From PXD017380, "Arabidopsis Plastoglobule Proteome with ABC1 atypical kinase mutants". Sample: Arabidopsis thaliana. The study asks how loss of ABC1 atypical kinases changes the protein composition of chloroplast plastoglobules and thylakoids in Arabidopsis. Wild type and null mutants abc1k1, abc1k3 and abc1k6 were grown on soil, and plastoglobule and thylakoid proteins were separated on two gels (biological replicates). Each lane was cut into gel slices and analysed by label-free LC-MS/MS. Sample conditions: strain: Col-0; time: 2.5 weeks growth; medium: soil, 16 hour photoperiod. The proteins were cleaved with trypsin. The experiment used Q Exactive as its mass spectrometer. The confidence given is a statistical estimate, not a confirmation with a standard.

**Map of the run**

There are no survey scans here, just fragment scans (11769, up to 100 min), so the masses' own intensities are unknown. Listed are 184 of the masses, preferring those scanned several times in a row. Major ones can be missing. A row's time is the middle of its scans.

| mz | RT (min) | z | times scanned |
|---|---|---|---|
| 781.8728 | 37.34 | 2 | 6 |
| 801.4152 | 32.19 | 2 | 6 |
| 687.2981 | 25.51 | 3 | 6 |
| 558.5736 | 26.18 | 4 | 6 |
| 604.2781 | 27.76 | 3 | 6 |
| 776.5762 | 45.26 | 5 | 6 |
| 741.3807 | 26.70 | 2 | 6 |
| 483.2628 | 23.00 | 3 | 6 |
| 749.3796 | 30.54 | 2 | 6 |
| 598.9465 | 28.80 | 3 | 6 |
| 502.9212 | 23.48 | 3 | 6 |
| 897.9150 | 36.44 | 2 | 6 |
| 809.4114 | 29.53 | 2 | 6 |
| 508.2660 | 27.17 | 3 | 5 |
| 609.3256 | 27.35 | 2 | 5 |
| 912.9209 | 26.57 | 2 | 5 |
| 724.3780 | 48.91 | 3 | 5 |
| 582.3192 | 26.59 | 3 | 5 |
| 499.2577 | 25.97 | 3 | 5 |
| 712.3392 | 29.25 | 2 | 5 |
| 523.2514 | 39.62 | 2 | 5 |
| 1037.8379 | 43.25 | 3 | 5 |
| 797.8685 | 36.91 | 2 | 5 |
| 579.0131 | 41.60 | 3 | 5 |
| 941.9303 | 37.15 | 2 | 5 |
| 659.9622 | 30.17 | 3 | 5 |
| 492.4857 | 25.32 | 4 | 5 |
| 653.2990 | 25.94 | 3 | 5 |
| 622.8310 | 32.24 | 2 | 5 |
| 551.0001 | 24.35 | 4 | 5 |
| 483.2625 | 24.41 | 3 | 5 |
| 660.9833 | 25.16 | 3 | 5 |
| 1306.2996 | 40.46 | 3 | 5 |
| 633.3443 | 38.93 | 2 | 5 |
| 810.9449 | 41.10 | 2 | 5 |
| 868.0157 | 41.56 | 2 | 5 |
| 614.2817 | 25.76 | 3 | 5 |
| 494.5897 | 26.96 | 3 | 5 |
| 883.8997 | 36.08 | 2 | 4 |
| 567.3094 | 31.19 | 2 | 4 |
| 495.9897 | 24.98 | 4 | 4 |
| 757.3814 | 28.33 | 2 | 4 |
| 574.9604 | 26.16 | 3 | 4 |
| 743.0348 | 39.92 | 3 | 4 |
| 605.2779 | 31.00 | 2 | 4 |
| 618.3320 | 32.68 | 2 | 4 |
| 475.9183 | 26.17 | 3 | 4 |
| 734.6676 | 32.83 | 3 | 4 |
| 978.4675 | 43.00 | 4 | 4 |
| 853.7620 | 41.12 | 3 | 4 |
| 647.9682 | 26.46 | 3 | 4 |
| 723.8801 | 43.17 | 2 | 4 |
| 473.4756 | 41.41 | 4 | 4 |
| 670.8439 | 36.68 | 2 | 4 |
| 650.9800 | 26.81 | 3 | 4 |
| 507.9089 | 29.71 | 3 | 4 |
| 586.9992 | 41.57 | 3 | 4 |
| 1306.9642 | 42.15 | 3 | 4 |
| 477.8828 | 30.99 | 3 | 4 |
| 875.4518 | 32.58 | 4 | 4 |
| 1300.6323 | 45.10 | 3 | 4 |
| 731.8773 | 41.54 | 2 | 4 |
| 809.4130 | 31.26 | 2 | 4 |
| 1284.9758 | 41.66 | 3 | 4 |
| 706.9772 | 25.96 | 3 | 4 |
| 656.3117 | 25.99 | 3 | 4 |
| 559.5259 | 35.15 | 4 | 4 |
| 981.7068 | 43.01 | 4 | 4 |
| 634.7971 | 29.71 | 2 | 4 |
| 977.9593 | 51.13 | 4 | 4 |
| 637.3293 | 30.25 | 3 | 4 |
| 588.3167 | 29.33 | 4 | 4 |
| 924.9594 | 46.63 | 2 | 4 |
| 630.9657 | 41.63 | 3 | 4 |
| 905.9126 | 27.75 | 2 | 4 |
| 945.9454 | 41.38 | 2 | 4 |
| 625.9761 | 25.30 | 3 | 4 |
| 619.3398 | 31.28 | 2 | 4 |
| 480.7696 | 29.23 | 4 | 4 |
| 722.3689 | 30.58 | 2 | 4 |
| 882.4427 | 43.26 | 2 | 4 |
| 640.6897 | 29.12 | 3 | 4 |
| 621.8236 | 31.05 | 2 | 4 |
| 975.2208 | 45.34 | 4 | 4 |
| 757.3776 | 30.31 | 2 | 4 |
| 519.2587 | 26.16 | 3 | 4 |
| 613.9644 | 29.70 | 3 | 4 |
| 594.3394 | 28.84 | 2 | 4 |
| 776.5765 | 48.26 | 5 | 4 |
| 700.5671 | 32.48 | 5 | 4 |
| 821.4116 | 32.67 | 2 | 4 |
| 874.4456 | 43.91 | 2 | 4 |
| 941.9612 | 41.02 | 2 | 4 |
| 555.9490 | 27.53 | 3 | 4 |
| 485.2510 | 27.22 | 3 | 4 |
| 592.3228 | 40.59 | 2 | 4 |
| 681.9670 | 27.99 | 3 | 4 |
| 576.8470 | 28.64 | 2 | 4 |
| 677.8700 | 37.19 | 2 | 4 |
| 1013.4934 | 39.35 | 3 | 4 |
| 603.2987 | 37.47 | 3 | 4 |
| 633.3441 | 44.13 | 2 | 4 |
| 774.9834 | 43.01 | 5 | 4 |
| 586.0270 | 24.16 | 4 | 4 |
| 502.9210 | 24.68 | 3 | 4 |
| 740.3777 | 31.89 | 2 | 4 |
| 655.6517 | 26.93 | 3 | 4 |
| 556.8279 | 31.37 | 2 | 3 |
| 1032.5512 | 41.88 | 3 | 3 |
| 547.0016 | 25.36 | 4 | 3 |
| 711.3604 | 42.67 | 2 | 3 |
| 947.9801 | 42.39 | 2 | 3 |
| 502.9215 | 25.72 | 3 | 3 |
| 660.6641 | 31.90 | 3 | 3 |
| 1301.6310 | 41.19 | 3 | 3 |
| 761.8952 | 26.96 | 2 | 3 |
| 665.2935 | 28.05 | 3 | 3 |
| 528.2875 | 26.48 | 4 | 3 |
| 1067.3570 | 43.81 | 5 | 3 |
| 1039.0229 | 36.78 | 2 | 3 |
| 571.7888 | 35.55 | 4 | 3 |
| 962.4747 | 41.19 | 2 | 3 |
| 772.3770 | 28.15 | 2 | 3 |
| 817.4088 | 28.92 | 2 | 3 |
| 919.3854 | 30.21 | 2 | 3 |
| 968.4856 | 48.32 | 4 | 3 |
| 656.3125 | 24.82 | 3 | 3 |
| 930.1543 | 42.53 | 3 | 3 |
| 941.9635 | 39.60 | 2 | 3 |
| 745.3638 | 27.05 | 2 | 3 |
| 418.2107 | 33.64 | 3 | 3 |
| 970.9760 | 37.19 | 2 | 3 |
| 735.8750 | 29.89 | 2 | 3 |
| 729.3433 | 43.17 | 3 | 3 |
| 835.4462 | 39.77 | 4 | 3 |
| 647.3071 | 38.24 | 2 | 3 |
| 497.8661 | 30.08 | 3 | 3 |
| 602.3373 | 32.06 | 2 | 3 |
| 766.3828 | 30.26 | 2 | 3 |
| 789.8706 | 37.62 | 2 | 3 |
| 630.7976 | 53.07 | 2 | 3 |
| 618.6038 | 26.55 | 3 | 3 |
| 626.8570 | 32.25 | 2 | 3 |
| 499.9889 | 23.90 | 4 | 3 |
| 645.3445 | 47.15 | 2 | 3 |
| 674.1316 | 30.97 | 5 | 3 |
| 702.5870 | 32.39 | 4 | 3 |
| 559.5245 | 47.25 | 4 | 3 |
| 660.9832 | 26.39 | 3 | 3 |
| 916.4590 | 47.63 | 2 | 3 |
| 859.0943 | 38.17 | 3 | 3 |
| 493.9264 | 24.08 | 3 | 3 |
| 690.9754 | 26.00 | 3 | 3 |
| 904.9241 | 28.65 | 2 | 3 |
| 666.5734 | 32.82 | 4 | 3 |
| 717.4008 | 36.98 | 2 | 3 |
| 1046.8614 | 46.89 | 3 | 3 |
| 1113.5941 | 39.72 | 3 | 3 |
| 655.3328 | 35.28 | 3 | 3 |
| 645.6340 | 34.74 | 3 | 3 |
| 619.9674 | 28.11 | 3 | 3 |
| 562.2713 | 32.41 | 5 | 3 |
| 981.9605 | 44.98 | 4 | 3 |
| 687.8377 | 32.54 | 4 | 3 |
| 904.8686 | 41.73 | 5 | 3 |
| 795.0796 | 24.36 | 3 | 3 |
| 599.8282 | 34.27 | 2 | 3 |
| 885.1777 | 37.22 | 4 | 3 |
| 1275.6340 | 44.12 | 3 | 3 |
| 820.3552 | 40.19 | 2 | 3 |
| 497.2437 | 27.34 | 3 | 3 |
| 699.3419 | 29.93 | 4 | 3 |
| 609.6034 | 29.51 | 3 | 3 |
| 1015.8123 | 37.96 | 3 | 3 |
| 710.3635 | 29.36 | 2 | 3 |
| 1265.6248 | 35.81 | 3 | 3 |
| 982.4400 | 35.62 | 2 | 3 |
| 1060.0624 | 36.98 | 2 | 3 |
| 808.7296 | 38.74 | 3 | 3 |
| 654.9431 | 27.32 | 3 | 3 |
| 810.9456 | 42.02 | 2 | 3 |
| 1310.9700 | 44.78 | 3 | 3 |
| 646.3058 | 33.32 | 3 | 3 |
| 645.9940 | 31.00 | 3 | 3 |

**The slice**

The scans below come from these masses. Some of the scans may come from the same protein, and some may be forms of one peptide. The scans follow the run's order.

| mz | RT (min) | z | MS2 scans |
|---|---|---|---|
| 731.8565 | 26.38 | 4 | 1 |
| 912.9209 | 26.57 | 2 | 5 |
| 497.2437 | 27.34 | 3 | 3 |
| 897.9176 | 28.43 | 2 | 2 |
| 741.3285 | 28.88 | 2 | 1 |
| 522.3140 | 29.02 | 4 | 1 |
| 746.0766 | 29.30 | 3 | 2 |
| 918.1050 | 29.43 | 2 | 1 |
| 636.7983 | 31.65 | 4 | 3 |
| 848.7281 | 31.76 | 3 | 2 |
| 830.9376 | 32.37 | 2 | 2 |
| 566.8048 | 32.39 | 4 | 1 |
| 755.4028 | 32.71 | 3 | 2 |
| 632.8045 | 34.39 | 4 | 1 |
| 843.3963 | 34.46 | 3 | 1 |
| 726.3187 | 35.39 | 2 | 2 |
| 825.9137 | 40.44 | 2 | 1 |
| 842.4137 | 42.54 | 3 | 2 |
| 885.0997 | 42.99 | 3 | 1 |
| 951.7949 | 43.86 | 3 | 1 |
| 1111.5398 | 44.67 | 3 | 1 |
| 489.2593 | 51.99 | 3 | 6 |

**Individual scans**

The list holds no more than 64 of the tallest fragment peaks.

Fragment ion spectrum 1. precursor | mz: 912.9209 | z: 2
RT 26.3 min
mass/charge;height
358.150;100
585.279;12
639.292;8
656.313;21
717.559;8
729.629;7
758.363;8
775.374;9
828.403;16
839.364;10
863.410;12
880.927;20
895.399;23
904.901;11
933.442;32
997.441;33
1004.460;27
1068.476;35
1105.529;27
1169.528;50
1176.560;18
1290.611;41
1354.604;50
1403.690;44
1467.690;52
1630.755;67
Best candidate: GHYLNATAGTC[Carbamidomethyl]E[Methyl]EM[Oxidation]IK - doubtful; else GHYLNATAGTC[Carbamidomethyl]E[Methyl]EM[Oxidation]LK - doubtful; else GHYLNATAGTC[Carbamidomethyl]EE[Methyl]M[Oxidation]IK - doubtful
Marked peaks, taking the likeliest candidate: 358.150 b3, 585.279 b5, 639.292 b6-NH3, 656.313 b6, 775.374 y6-CH4SO, 828.403 b8, 839.364 y6, 880.927 precursor-CH4SO++, 933.442 y8-CH4SO, 997.441 y8, 1068.476 y9, 1105.529 y10-CH4SO, 1169.528 y10, 1176.560 y11-CH4SO, 1290.611 y12-CH4SO, 1354.604 y12, 1403.690 y13-CH4SO, 1467.690 y13, 1630.755 y14

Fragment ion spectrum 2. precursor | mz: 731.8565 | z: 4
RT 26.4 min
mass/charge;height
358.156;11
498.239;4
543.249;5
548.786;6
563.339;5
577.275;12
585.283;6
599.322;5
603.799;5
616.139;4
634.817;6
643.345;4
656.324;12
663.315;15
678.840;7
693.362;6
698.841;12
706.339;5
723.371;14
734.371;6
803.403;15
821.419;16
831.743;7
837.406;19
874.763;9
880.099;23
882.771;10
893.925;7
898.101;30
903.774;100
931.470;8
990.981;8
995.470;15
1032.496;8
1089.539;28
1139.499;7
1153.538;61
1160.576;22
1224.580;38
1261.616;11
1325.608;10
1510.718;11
Best candidate: SQAETGEIKGHYLNATAGTC[Propionamide]EEM[Oxidation]IKR - tentative; else SQAETGEIKGHYLNATAGTC[Propionamide]EEM[Oxidation]LKR - tentative
Leucine and isoleucine cannot be told apart here.
Marked peaks, taking the likeliest candidate: 358.156 int. GHY, 498.239 y7++, 563.339 y4, 577.275 y9++, 603.799 y10-H2O++, 663.315 y11++, 698.841 y12++, 803.403 y21+++, 821.419 y6, 880.099 y23+++, 893.925 y15++, 903.774 y24+++, 931.470 y7-CH4SO, 990.981 y17++, 995.470 y7, 1089.539 y9-CH4SO, 1153.538 y9, 1160.576 y10-CH4SO, 1224.580 y10, 1325.608 y11, 1510.718 y13

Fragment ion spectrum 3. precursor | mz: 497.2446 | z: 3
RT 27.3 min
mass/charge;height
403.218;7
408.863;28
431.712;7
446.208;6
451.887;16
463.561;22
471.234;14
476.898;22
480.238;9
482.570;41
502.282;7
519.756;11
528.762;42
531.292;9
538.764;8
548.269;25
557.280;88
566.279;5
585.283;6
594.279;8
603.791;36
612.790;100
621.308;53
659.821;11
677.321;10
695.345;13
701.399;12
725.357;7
Best candidate: TFQGPPHGIQVER with an aluminium ion in place of three protons (+23.958 Da) (unlocalised) - fairly confident
Marked peaks: 431.712 y7++, 463.561 y12+++, 471.234 y8-H2O++, 480.238 y8++, 502.282 int. PPHGI, 519.756 y9-H2O++, 528.762 y9++, 548.269 y10-H2O++, 557.280 y10++, 612.790 y11-NH3++, 621.308 y11++, 725.357 y6

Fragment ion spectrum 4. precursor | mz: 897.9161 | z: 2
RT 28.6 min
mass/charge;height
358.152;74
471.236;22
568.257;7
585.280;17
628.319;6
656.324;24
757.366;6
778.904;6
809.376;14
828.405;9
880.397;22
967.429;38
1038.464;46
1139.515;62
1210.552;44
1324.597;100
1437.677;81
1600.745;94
Best candidate: GHYLNATAGTC[Carbamidomethyl]EEMIK - tentative; else GHYLNATAGTC[Carbamidomethyl]EEMLK - tentative
Leucine and isoleucine cannot be told apart here.
Marked peaks, taking the likeliest candidate: 358.152 b3, 471.236 b4, 568.257 b5-NH3, 585.280 b5, 656.324 b6, 757.366 b7, 828.405 b8, 967.429 y8, 1038.464 y9, 1139.515 y10, 1210.552 y11, 1324.597 y12, 1437.677 y13, 1600.745 y14

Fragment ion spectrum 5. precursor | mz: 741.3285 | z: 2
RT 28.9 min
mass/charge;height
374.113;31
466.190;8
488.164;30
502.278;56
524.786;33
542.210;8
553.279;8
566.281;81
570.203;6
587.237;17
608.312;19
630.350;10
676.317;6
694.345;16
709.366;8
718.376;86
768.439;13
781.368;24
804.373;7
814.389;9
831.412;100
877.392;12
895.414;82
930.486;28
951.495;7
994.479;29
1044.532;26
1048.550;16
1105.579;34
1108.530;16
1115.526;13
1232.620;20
Best candidate: no reliable match

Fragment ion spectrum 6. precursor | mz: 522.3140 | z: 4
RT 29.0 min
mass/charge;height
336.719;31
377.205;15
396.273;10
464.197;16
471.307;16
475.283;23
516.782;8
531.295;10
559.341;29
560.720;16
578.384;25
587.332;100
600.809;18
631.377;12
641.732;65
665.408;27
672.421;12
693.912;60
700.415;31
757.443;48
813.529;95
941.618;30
Best candidate: YGRPLLGC[Propionamide]TIKPKLGLSAK - tentative
Marked peaks: 471.307 y9++, 475.283 y5, 559.341 a5, 578.384 y11++, 587.332 b5, 641.732 y18+++, 665.408 y12++, 672.421 a6, 693.912 y13++, 700.415 b6, 757.443 b7, 813.529 y8, 941.618 y9

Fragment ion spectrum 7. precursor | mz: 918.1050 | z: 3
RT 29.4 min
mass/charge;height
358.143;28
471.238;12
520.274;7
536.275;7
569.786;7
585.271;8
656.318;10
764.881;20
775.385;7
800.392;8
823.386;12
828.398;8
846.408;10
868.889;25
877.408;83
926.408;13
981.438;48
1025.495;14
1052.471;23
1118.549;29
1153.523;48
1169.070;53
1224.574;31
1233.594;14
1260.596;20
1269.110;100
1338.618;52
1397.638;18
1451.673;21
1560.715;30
Best candidate: SQAETGEIKGHYLNATAGTC[Propionamide]EEMIK - doubtful; else SQAETGEIKGHYLNATAGTC[Propionamide]EEMLK - doubtful
Leucine and isoleucine cannot be told apart here.
Marked peaks, taking the likeliest candidate: 471.238 int. GHYL, 520.274 y4, 569.786 b11++, 764.881 b14++, 800.392 b15++, 846.408 y23+++, 981.438 y8, 1025.495 y18++, 1052.471 y9, 1118.549 y20++, 1153.523 y10, 1169.070 y21++, 1224.574 y11, 1233.594 y22++, 1260.596 y23-NH3++, 1269.110 y23++, 1338.618 y12, 1451.673 y13

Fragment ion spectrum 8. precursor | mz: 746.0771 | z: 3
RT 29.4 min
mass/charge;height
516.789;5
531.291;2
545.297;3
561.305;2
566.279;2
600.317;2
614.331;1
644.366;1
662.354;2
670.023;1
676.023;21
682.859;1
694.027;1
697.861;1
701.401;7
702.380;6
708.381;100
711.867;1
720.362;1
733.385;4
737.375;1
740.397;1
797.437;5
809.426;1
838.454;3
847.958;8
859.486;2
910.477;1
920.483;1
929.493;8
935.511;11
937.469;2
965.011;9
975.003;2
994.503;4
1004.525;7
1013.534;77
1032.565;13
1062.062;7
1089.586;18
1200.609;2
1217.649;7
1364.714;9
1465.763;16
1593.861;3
Best candidate: IPPAYTKTFQGPPHGIQVER - fairly confident
Marked peaks: 516.789 y9++, 531.291 y4, 545.297 y10++, 561.305 int. PAYTK, 600.317 y11-H2O++, 662.354 int. PAYTKT, 676.023 y18+++, 682.859 y12++, 701.401 y6, 708.381 y19+++, 733.385 y13++, 740.397 precursor-NH3+++, 797.437 y14++, 838.454 y7, 847.958 y15++, 920.483 y16-H2O++, 929.493 y16++, 935.511 y8, 965.011 y17++, 1004.525 y18-H2O++, 1013.534 y18++, 1032.565 y9, 1062.062 y19++, 1089.586 y10, 1200.609 y11-NH3, 1217.649 y11, 1364.714 y12, 1465.763 y13, 1593.861 y14

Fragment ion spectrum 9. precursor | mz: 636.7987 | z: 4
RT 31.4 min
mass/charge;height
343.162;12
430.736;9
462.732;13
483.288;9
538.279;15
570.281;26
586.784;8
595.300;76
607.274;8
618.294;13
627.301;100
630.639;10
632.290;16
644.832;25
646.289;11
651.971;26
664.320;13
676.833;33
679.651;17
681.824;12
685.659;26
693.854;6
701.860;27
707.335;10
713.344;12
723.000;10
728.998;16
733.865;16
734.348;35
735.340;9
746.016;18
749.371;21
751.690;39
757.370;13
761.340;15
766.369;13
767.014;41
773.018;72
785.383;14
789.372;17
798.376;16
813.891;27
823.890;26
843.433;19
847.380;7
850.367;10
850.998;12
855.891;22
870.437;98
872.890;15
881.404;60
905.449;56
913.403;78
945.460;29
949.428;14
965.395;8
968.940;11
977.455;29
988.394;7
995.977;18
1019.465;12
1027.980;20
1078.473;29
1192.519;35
Best candidate: GGLDFTKDDENVNSQPFM[Oxidation]RW[Oxidation]R - tentative; else GGLDFTKDDENVNSQP[Oxidation]FM[Oxidation]RWR - doubtful; else GGLDFTKDDENVNSQP[Oxidation]FMRW[Oxidation]R - doubtful
The peaks do not settle the modification site.
Marked peaks, taking the likeliest candidate: 343.162 b4, 462.732 y6++, 538.279 y8-CH4SO++, 570.281 y8++, 595.300 y9-CH4SO++, 618.294 y9-H2O++, 627.301 y9++, 632.290 precursor-H2O++++, 644.832 y10-CH4SO++, 646.289 b12++, 651.971 y15+++, 676.833 y10++, 685.659 y16+++, 701.860 y11-CH4SO++, 733.865 y11++, 773.018 y18+++, 789.372 y12-H2O++, 798.376 y12++, 823.890 y13-CH4SO++, 847.380 y13-NH3++, 855.891 y13++, 881.404 y14-CH4SO++, 913.403 y14++, 945.460 y15-CH4SO++, 949.428 b9, 968.940 y15-NH3++, 977.455 y15++, 995.977 y16-CH4SO++, 1019.465 y16-NH3++, 1027.980 y16++, 1078.473 b10, 1192.519 b11

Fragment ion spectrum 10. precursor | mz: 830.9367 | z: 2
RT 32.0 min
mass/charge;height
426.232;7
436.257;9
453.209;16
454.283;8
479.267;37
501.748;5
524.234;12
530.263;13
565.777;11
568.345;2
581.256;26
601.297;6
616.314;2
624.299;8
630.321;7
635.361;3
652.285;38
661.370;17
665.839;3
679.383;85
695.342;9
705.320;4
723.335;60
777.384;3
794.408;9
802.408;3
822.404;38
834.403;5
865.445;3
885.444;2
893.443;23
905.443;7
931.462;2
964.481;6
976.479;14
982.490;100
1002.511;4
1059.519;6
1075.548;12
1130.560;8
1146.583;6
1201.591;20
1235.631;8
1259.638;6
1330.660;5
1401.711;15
Best candidate: VTPQPGVPPEEAGAAVAA - fairly confident
Marked peaks: 426.232 b4, 479.267 int. PQPGV, 581.256 int. PPEEAG, 661.370 b7-H2O, 679.383 b7, 885.444 y10, 964.481 y11-H2O, 982.490 y11, 1235.631 y14, 1259.638 b13, 1330.660 b14, 1401.711 b15

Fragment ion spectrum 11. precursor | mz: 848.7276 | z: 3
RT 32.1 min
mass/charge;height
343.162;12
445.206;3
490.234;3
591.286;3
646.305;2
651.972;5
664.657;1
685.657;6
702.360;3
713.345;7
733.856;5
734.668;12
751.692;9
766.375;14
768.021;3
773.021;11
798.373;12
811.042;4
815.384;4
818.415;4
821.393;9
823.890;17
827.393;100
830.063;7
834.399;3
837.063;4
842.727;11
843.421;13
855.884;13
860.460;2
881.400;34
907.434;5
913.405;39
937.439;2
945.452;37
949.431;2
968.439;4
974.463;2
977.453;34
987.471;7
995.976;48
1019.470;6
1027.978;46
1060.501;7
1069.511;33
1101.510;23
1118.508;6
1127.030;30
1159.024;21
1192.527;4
Best candidate: GGLDFTKDDENVNSQPFMRW[Dioxidation]R - tentative; else GGLDFTKDDENVNSQPFM[Dioxidation]RWR - doubtful
The peaks do not settle the modification site.
Marked peaks, taking the likeliest candidate: 343.162 b4, 490.234 b5, 591.286 b6, 646.305 b12++, 702.360 b7-NH3, 733.856 y11++, 773.021 y18+++, 798.373 y12++, 827.393 y5, 834.399 b8, 842.727 precursor-H2O+++, 855.884 y13++, 907.434 y6-NH3, 913.405 y14++, 949.431 b9, 968.439 y15-H2O++, 977.453 y15++, 1019.470 y16-NH3++, 1027.978 y16++, 1101.510 y17++, 1159.024 y18++, 1192.527 b11

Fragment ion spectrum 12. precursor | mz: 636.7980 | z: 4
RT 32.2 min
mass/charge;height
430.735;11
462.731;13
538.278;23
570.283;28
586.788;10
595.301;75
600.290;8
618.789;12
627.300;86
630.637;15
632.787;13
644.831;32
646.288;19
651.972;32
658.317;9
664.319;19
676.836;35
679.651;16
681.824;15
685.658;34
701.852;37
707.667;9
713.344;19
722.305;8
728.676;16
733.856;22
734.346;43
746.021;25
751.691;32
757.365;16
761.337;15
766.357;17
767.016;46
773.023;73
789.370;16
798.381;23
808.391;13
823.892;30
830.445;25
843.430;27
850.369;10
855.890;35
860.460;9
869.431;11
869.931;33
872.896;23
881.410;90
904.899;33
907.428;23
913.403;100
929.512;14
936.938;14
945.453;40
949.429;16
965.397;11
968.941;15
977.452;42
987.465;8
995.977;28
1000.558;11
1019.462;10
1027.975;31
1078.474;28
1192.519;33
Best candidate: GGLDFTKDDENVNSQPFM[Oxidation]RW[Oxidation]R - tentative; else GGLDFTKDDENVNSQP[Oxidation]FM[Oxidation]RWR - doubtful; else GGLDFTKDDENVNSQP[Oxidation]FMRW[Oxidation]R - doubtful
The peaks do not settle the modification site.
Marked peaks, taking the likeliest candidate: 430.735 y6-CH4SO++, 462.731 y6++, 538.278 y8-CH4SO++, 570.283 y8++, 595.301 y9-CH4SO++, 618.789 y9-NH3++, 627.300 y9++, 644.831 y10-CH4SO++, 651.972 y15+++, 676.836 y10++, 685.658 y16+++, 701.852 y11-CH4SO++, 733.856 y11++, 773.023 y18+++, 789.370 y12-H2O++, 798.381 y12++, 823.892 y13-CH4SO++, 855.890 y13++, 860.460 y6-CH4SO, 881.410 y14-CH4SO++, 904.899 y14-NH3++, 907.428 y6-NH3, 913.403 y14++, 945.453 y15-CH4SO++, 949.429 b9, 968.941 y15-NH3++, 977.452 y15++, 995.977 y16-CH4SO++, 1019.462 y16-NH3++, 1027.975 y16++, 1078.474 b10, 1192.519 b11

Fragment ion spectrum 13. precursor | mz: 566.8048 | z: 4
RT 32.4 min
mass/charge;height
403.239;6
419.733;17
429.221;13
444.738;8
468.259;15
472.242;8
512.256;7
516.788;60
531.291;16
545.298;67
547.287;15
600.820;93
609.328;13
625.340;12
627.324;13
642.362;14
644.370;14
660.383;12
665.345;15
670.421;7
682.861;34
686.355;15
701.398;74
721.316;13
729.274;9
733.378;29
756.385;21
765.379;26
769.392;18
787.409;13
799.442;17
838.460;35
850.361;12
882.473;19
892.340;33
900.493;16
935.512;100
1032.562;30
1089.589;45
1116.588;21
Best candidate: IPPAYTK[Formyl]TFQGPPHGIQVER - tentative; else [Formyl]-IPPAYTKTFQGPPHGIQVER - doubtful
The peaks do not settle the modification site.
Marked peaks, taking the likeliest candidate: 403.239 y3, 419.733 y7++, 468.259 y8++, 516.788 y9++, 531.291 y4, 545.298 y10++, 600.820 y11-NH3++, 609.328 y11++, 625.340 b6-H2O, 644.370 y5, 665.345 b12++, 682.861 y12++, 686.355 int. PPAYTK[Formyl], 701.398 y6, 733.378 y13++, 799.442 b7, 838.460 y7, 882.473 b8-H2O, 900.493 b8, 935.512 y8, 1032.562 y9, 1089.589 y10

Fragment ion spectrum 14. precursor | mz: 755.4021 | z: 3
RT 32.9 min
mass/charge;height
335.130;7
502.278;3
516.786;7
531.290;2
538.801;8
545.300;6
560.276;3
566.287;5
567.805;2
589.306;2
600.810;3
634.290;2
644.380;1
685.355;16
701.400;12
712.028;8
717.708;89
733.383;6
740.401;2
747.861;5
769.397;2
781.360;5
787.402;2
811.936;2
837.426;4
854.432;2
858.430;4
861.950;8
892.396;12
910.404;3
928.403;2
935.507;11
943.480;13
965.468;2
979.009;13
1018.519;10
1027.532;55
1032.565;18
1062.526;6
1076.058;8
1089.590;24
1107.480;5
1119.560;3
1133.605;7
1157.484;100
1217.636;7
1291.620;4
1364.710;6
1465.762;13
Compared with scan 8, this peptide measures about 27.98 Da heavier. The peaks in common include scan 8's y9, y9++, y10, y10++, y11, y12, y13 and y13++. Shifted by that mass, divided by the ion's charge: that scan's y15++ to 861.950, y16++ to 943.480, y17++ to 979.009, y18++ to 1027.532, y18+++ to 685.355.
Best candidate: IPPAYTK[Formyl]TFQGPPHGIQVER - fairly confident; else IPPAYT[Formyl]KTFQGPPHGIQVER - doubtful
The peaks do not settle the modification site.
Marked peaks, taking the likeliest candidate: 502.278 int. PPHGI, 516.786 y9++, 531.290 y4, 545.300 y10++, 600.810 y11-NH3++, 644.380 y5, 685.355 y18+++, 701.400 y6, 717.708 y19+++, 733.383 y13++, 861.950 y15++, 935.507 y8, 943.480 y16++, 979.009 y17++, 1018.519 y18-H2O++, 1027.532 y18++, 1032.565 y9, 1076.058 y19++, 1089.590 y10, 1217.636 y11, 1364.710 y12, 1465.762 y13

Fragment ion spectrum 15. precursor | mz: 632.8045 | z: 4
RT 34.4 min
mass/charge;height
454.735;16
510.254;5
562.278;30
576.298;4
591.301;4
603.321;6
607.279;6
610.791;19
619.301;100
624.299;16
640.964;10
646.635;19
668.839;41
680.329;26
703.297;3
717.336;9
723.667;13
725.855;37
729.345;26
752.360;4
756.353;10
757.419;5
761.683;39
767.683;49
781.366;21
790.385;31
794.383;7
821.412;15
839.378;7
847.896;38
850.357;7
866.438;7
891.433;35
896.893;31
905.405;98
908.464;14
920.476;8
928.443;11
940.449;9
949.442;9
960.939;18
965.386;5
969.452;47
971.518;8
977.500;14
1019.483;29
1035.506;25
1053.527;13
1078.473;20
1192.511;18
Best candidate: GGLDFTKDDENVNSQPFM[Oxidation]RWR - fairly confident
Marked peaks: 454.735 y6++, 510.254 y7-NH3++, 562.278 y8++, 610.791 y9-NH3++, 619.301 y9++, 646.635 y15+++, 668.839 y10++, 680.329 y16+++, 717.336 y11-NH3++, 725.855 y11++, 729.345 y17+++, 767.683 y18+++, 781.366 y12-H2O++, 790.385 y12++, 794.383 y5-NH3, 839.378 y13-NH3++, 847.896 y13++, 891.433 y6-NH3, 896.893 y14-NH3++, 905.405 y14++, 908.464 y6, 949.442 b9, 960.939 y15-NH3++, 969.452 y15++, 1019.483 y7-NH3, 1078.473 b10, 1192.511 b11

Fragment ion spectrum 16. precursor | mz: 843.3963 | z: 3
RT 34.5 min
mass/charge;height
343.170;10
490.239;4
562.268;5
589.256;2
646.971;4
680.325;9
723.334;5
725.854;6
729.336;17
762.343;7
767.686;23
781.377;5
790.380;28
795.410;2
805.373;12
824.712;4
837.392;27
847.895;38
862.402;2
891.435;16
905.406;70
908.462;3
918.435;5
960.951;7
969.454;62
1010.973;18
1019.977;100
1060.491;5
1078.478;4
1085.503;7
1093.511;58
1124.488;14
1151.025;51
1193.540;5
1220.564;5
The same neutral mass as scan 15, at another charge and at about the same time. Recurring here: that scan's b10, y6, y11++, y12++, y13++, y14++, y15++ and y18+++.
Best candidate: GGLDFTKDDENVNSQPFM[Oxidation]RWR - confident
Marked peaks: 490.239 b5, 725.854 y11++, 767.686 y18+++, 781.377 y12-H2O++, 790.380 y12++, 837.392 precursor-H2O+++, 847.895 y13++, 891.435 y6-NH3, 905.406 y14++, 908.462 y6, 960.951 y15-NH3++, 969.454 y15++, 1010.973 y16-H2O++, 1019.977 y16++, 1078.478 b10, 1093.511 y17++, 1151.025 y18++, 1220.564 y9-NH3

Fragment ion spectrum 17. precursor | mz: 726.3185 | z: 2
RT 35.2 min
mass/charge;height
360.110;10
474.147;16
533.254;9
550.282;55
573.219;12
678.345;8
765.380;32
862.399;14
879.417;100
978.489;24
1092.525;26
Best candidate: DDENVNSQPFMR - confident
Marked peaks: 360.110 b3, 474.147 b4, 533.254 y4-NH3, 550.282 y4, 573.219 b5, 678.345 y5, 765.380 y6, 862.399 y7-NH3, 879.417 y7, 978.489 y8, 1092.525 y9

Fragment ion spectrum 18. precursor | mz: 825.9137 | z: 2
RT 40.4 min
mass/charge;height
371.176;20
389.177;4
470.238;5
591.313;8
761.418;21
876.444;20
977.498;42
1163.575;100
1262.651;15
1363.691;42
Best candidate: WTTVWTDGLTSLDR - confident
Marked peaks: 371.176 b3-H2O, 389.177 b3, 470.238 b4-H2O, 591.313 y5, 761.418 y7, 876.444 y8, 977.498 y9, 1163.575 y10, 1262.651 y11, 1363.691 y12

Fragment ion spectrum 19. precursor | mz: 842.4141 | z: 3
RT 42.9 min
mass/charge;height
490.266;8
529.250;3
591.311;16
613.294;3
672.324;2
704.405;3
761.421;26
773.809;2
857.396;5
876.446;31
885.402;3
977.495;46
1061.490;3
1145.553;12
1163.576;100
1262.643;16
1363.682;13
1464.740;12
Against scan 18, this peptide measures about 874.41 Da heavier. Shared peaks include scan 18's y5, y7, y8, y9, y10, y11 and y12.
Best candidate: AVAAESSTGTWTTVWTDGLTSLDR - fairly confident
Marked peaks: 490.266 y4, 591.311 y5, 704.405 y6, 761.421 y7, 857.396 b10-H2O, 876.446 y8, 977.495 y9, 1061.490 b11, 1145.553 y10-H2O, 1163.576 y10, 1262.643 y11, 1363.682 y12, 1464.740 y13

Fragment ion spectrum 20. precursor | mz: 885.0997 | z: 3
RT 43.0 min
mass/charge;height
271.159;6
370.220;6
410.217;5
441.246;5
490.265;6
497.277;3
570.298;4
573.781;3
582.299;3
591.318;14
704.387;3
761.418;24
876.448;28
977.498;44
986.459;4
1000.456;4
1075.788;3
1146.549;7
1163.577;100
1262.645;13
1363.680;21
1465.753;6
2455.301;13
Against scan 19, the neutral mass is about 128.06 Da heavier. The peaks in common include scan 19's y4, y5, y7, y8, y9, y10, y11 and y12.
Best candidate: GAAVAAESSTGTWTTVWTDGLTSLDR - fairly confident
Marked peaks: 441.246 b6, 490.265 y4, 570.298 b7, 573.781 y10-NH3++, 582.299 y10++, 591.318 y5, 704.387 y6, 761.418 y7, 876.448 y8, 977.498 y9, 1146.549 y10-NH3, 1163.577 y10, 1262.645 y11, 1363.680 y12

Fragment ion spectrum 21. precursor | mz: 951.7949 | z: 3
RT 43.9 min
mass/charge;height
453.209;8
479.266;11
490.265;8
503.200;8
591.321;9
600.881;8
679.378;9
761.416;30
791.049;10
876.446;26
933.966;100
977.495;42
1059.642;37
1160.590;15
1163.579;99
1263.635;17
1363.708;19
Against scan 20, this peptide measures about 200.09 Da heavier. The peaks in common include that scan's y4, y5, y7, y8, y9, y10 and y12.
Best candidate: EAGAAVAAESSTGTWTTVWTDGLTSLDR - fairly confident
Marked peaks: 490.265 y4, 591.321 y5, 761.416 y7, 876.446 y8, 977.495 y9, 1163.579 y10, 1363.708 y12

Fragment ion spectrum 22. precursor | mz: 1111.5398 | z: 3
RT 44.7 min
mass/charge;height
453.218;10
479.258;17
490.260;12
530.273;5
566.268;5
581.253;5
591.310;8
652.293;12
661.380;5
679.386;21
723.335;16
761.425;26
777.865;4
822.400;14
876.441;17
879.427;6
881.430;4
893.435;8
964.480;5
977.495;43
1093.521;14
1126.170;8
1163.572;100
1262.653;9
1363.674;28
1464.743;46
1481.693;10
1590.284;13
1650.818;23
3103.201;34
Against scan 21, the neutral mass is about 479.23 Da heavier. Shared peaks include scan 21's y4, y5, y7, y8, y9 and y10.
Best candidate: GVPPEEAGAAVAAESSTGTWTTVWTDGLTSLDR - fairly confident
Marked peaks: 490.260 y4, 591.310 y5, 761.425 y7, 876.441 y8, 879.427 b10, 977.495 y9, 1163.572 y10, 1262.653 y11, 1363.674 y12, 1464.743 y13, 1650.818 y14

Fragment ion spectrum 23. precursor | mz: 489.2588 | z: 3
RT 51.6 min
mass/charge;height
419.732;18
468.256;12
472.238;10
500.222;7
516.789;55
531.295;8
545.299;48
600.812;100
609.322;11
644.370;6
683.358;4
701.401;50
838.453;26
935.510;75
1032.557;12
Against scan 3, this peptide measures about 23.96 Da lighter. Moved by the same mass, divided by the ion's charge: that scan's y6 to 701.401, y7++ to 419.732, y8++ to 468.256, y9++ to 516.789, y10++ to 545.299.
Best candidate: TFQGPPHGIQVER - confident
Marked peaks: 419.732 y7++, 468.256 y8++, 516.789 y9++, 531.295 y4, 545.299 y10++, 600.812 y11-NH3++, 609.322 y11++, 644.370 y5, 701.401 y6, 838.453 y7, 935.510 y8, 1032.557 y9

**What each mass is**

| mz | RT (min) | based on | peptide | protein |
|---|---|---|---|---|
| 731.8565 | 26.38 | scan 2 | SQAETGEIKGHYLNATAGTC[Propionamide]EEM[Oxidation]IKR (I or L uncertain) | rbcL |
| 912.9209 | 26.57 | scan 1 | GHYLNATAGTC[Carbamidomethyl]E[Methyl]EM[Oxidation]IK (site uncertain) | rbcL (or a close relative) |
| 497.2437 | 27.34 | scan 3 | TFQGPPHGIQVER with an aluminium ion in place of three protons (+23.958 Da); the site is not settled | rbcL |
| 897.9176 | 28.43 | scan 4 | GHYLNATAGTC[Carbamidomethyl]EEMIK (I or L uncertain) | rbcL (or a close relative) |
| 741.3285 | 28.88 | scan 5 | unassigned | - |
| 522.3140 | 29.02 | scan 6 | YGRPLLGC[Propionamide]TIKPKLGLSAK (only a guess) | rbcL, if the peptide is right |
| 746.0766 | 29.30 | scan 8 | IPPAYTKTFQGPPHGIQVER | rbcL |
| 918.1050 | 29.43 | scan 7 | SQAETGEIKGHYLNATAGTC[Propionamide]EEMIK (only a guess) | rbcL, if the peptide is right |
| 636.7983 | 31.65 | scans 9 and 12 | GGLDFTKDDENVNSQPFM[Oxidation]RW[Oxidation]R (uncertain) | rbcL, if the peptide is right |
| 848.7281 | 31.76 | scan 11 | GGLDFTKDDENVNSQPFMRW[Dioxidation]R (site uncertain) | rbcL |
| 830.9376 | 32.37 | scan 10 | VTPQPGVPPEEAGAAVAA | rbcL |
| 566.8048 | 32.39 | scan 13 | IPPAYTK[Formyl]TFQGPPHGIQVER (only a guess) | rbcL, if the peptide is right |
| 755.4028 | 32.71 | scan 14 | IPPAYTK[Formyl]TFQGPPHGIQVER (site uncertain) | rbcL |
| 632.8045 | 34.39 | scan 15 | GGLDFTKDDENVNSQPFM[Oxidation]RWR | rbcL |
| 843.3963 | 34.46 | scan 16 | GGLDFTKDDENVNSQPFM[Oxidation]RWR | rbcL |
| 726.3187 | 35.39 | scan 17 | DDENVNSQPFMR | rbcL (or a close relative) |
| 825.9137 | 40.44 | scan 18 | WTTVWTDGLTSLDR | rbcL |
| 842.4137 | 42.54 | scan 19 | AVAAESSTGTWTTVWTDGLTSLDR | rbcL |
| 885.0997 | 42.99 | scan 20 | GAAVAAESSTGTWTTVWTDGLTSLDR | rbcL |
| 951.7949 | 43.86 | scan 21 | EAGAAVAAESSTGTWTTVWTDGLTSLDR | rbcL |
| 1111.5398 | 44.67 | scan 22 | GVPPEEAGAAVAAESSTGTWTTVWTDGLTSLDR | rbcL |
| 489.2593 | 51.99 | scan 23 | TFQGPPHGIQVER | rbcL |

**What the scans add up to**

- Scans 1, 2, 3, 4, 8, 10, 11, 14, 15, 16, 17, 18, 19, 20, 21, 22 and 23: 12 peptides of Ribulose bisphosphate carboxylase large chain (rbcL, O03042). These scans cover residues 42-79, 140-159, 195-215 and 228-253 of its 479 residues. 2 of the peptides could also come from a close relative. Scans 6, 7, 9, 12 and 13 may belong here too.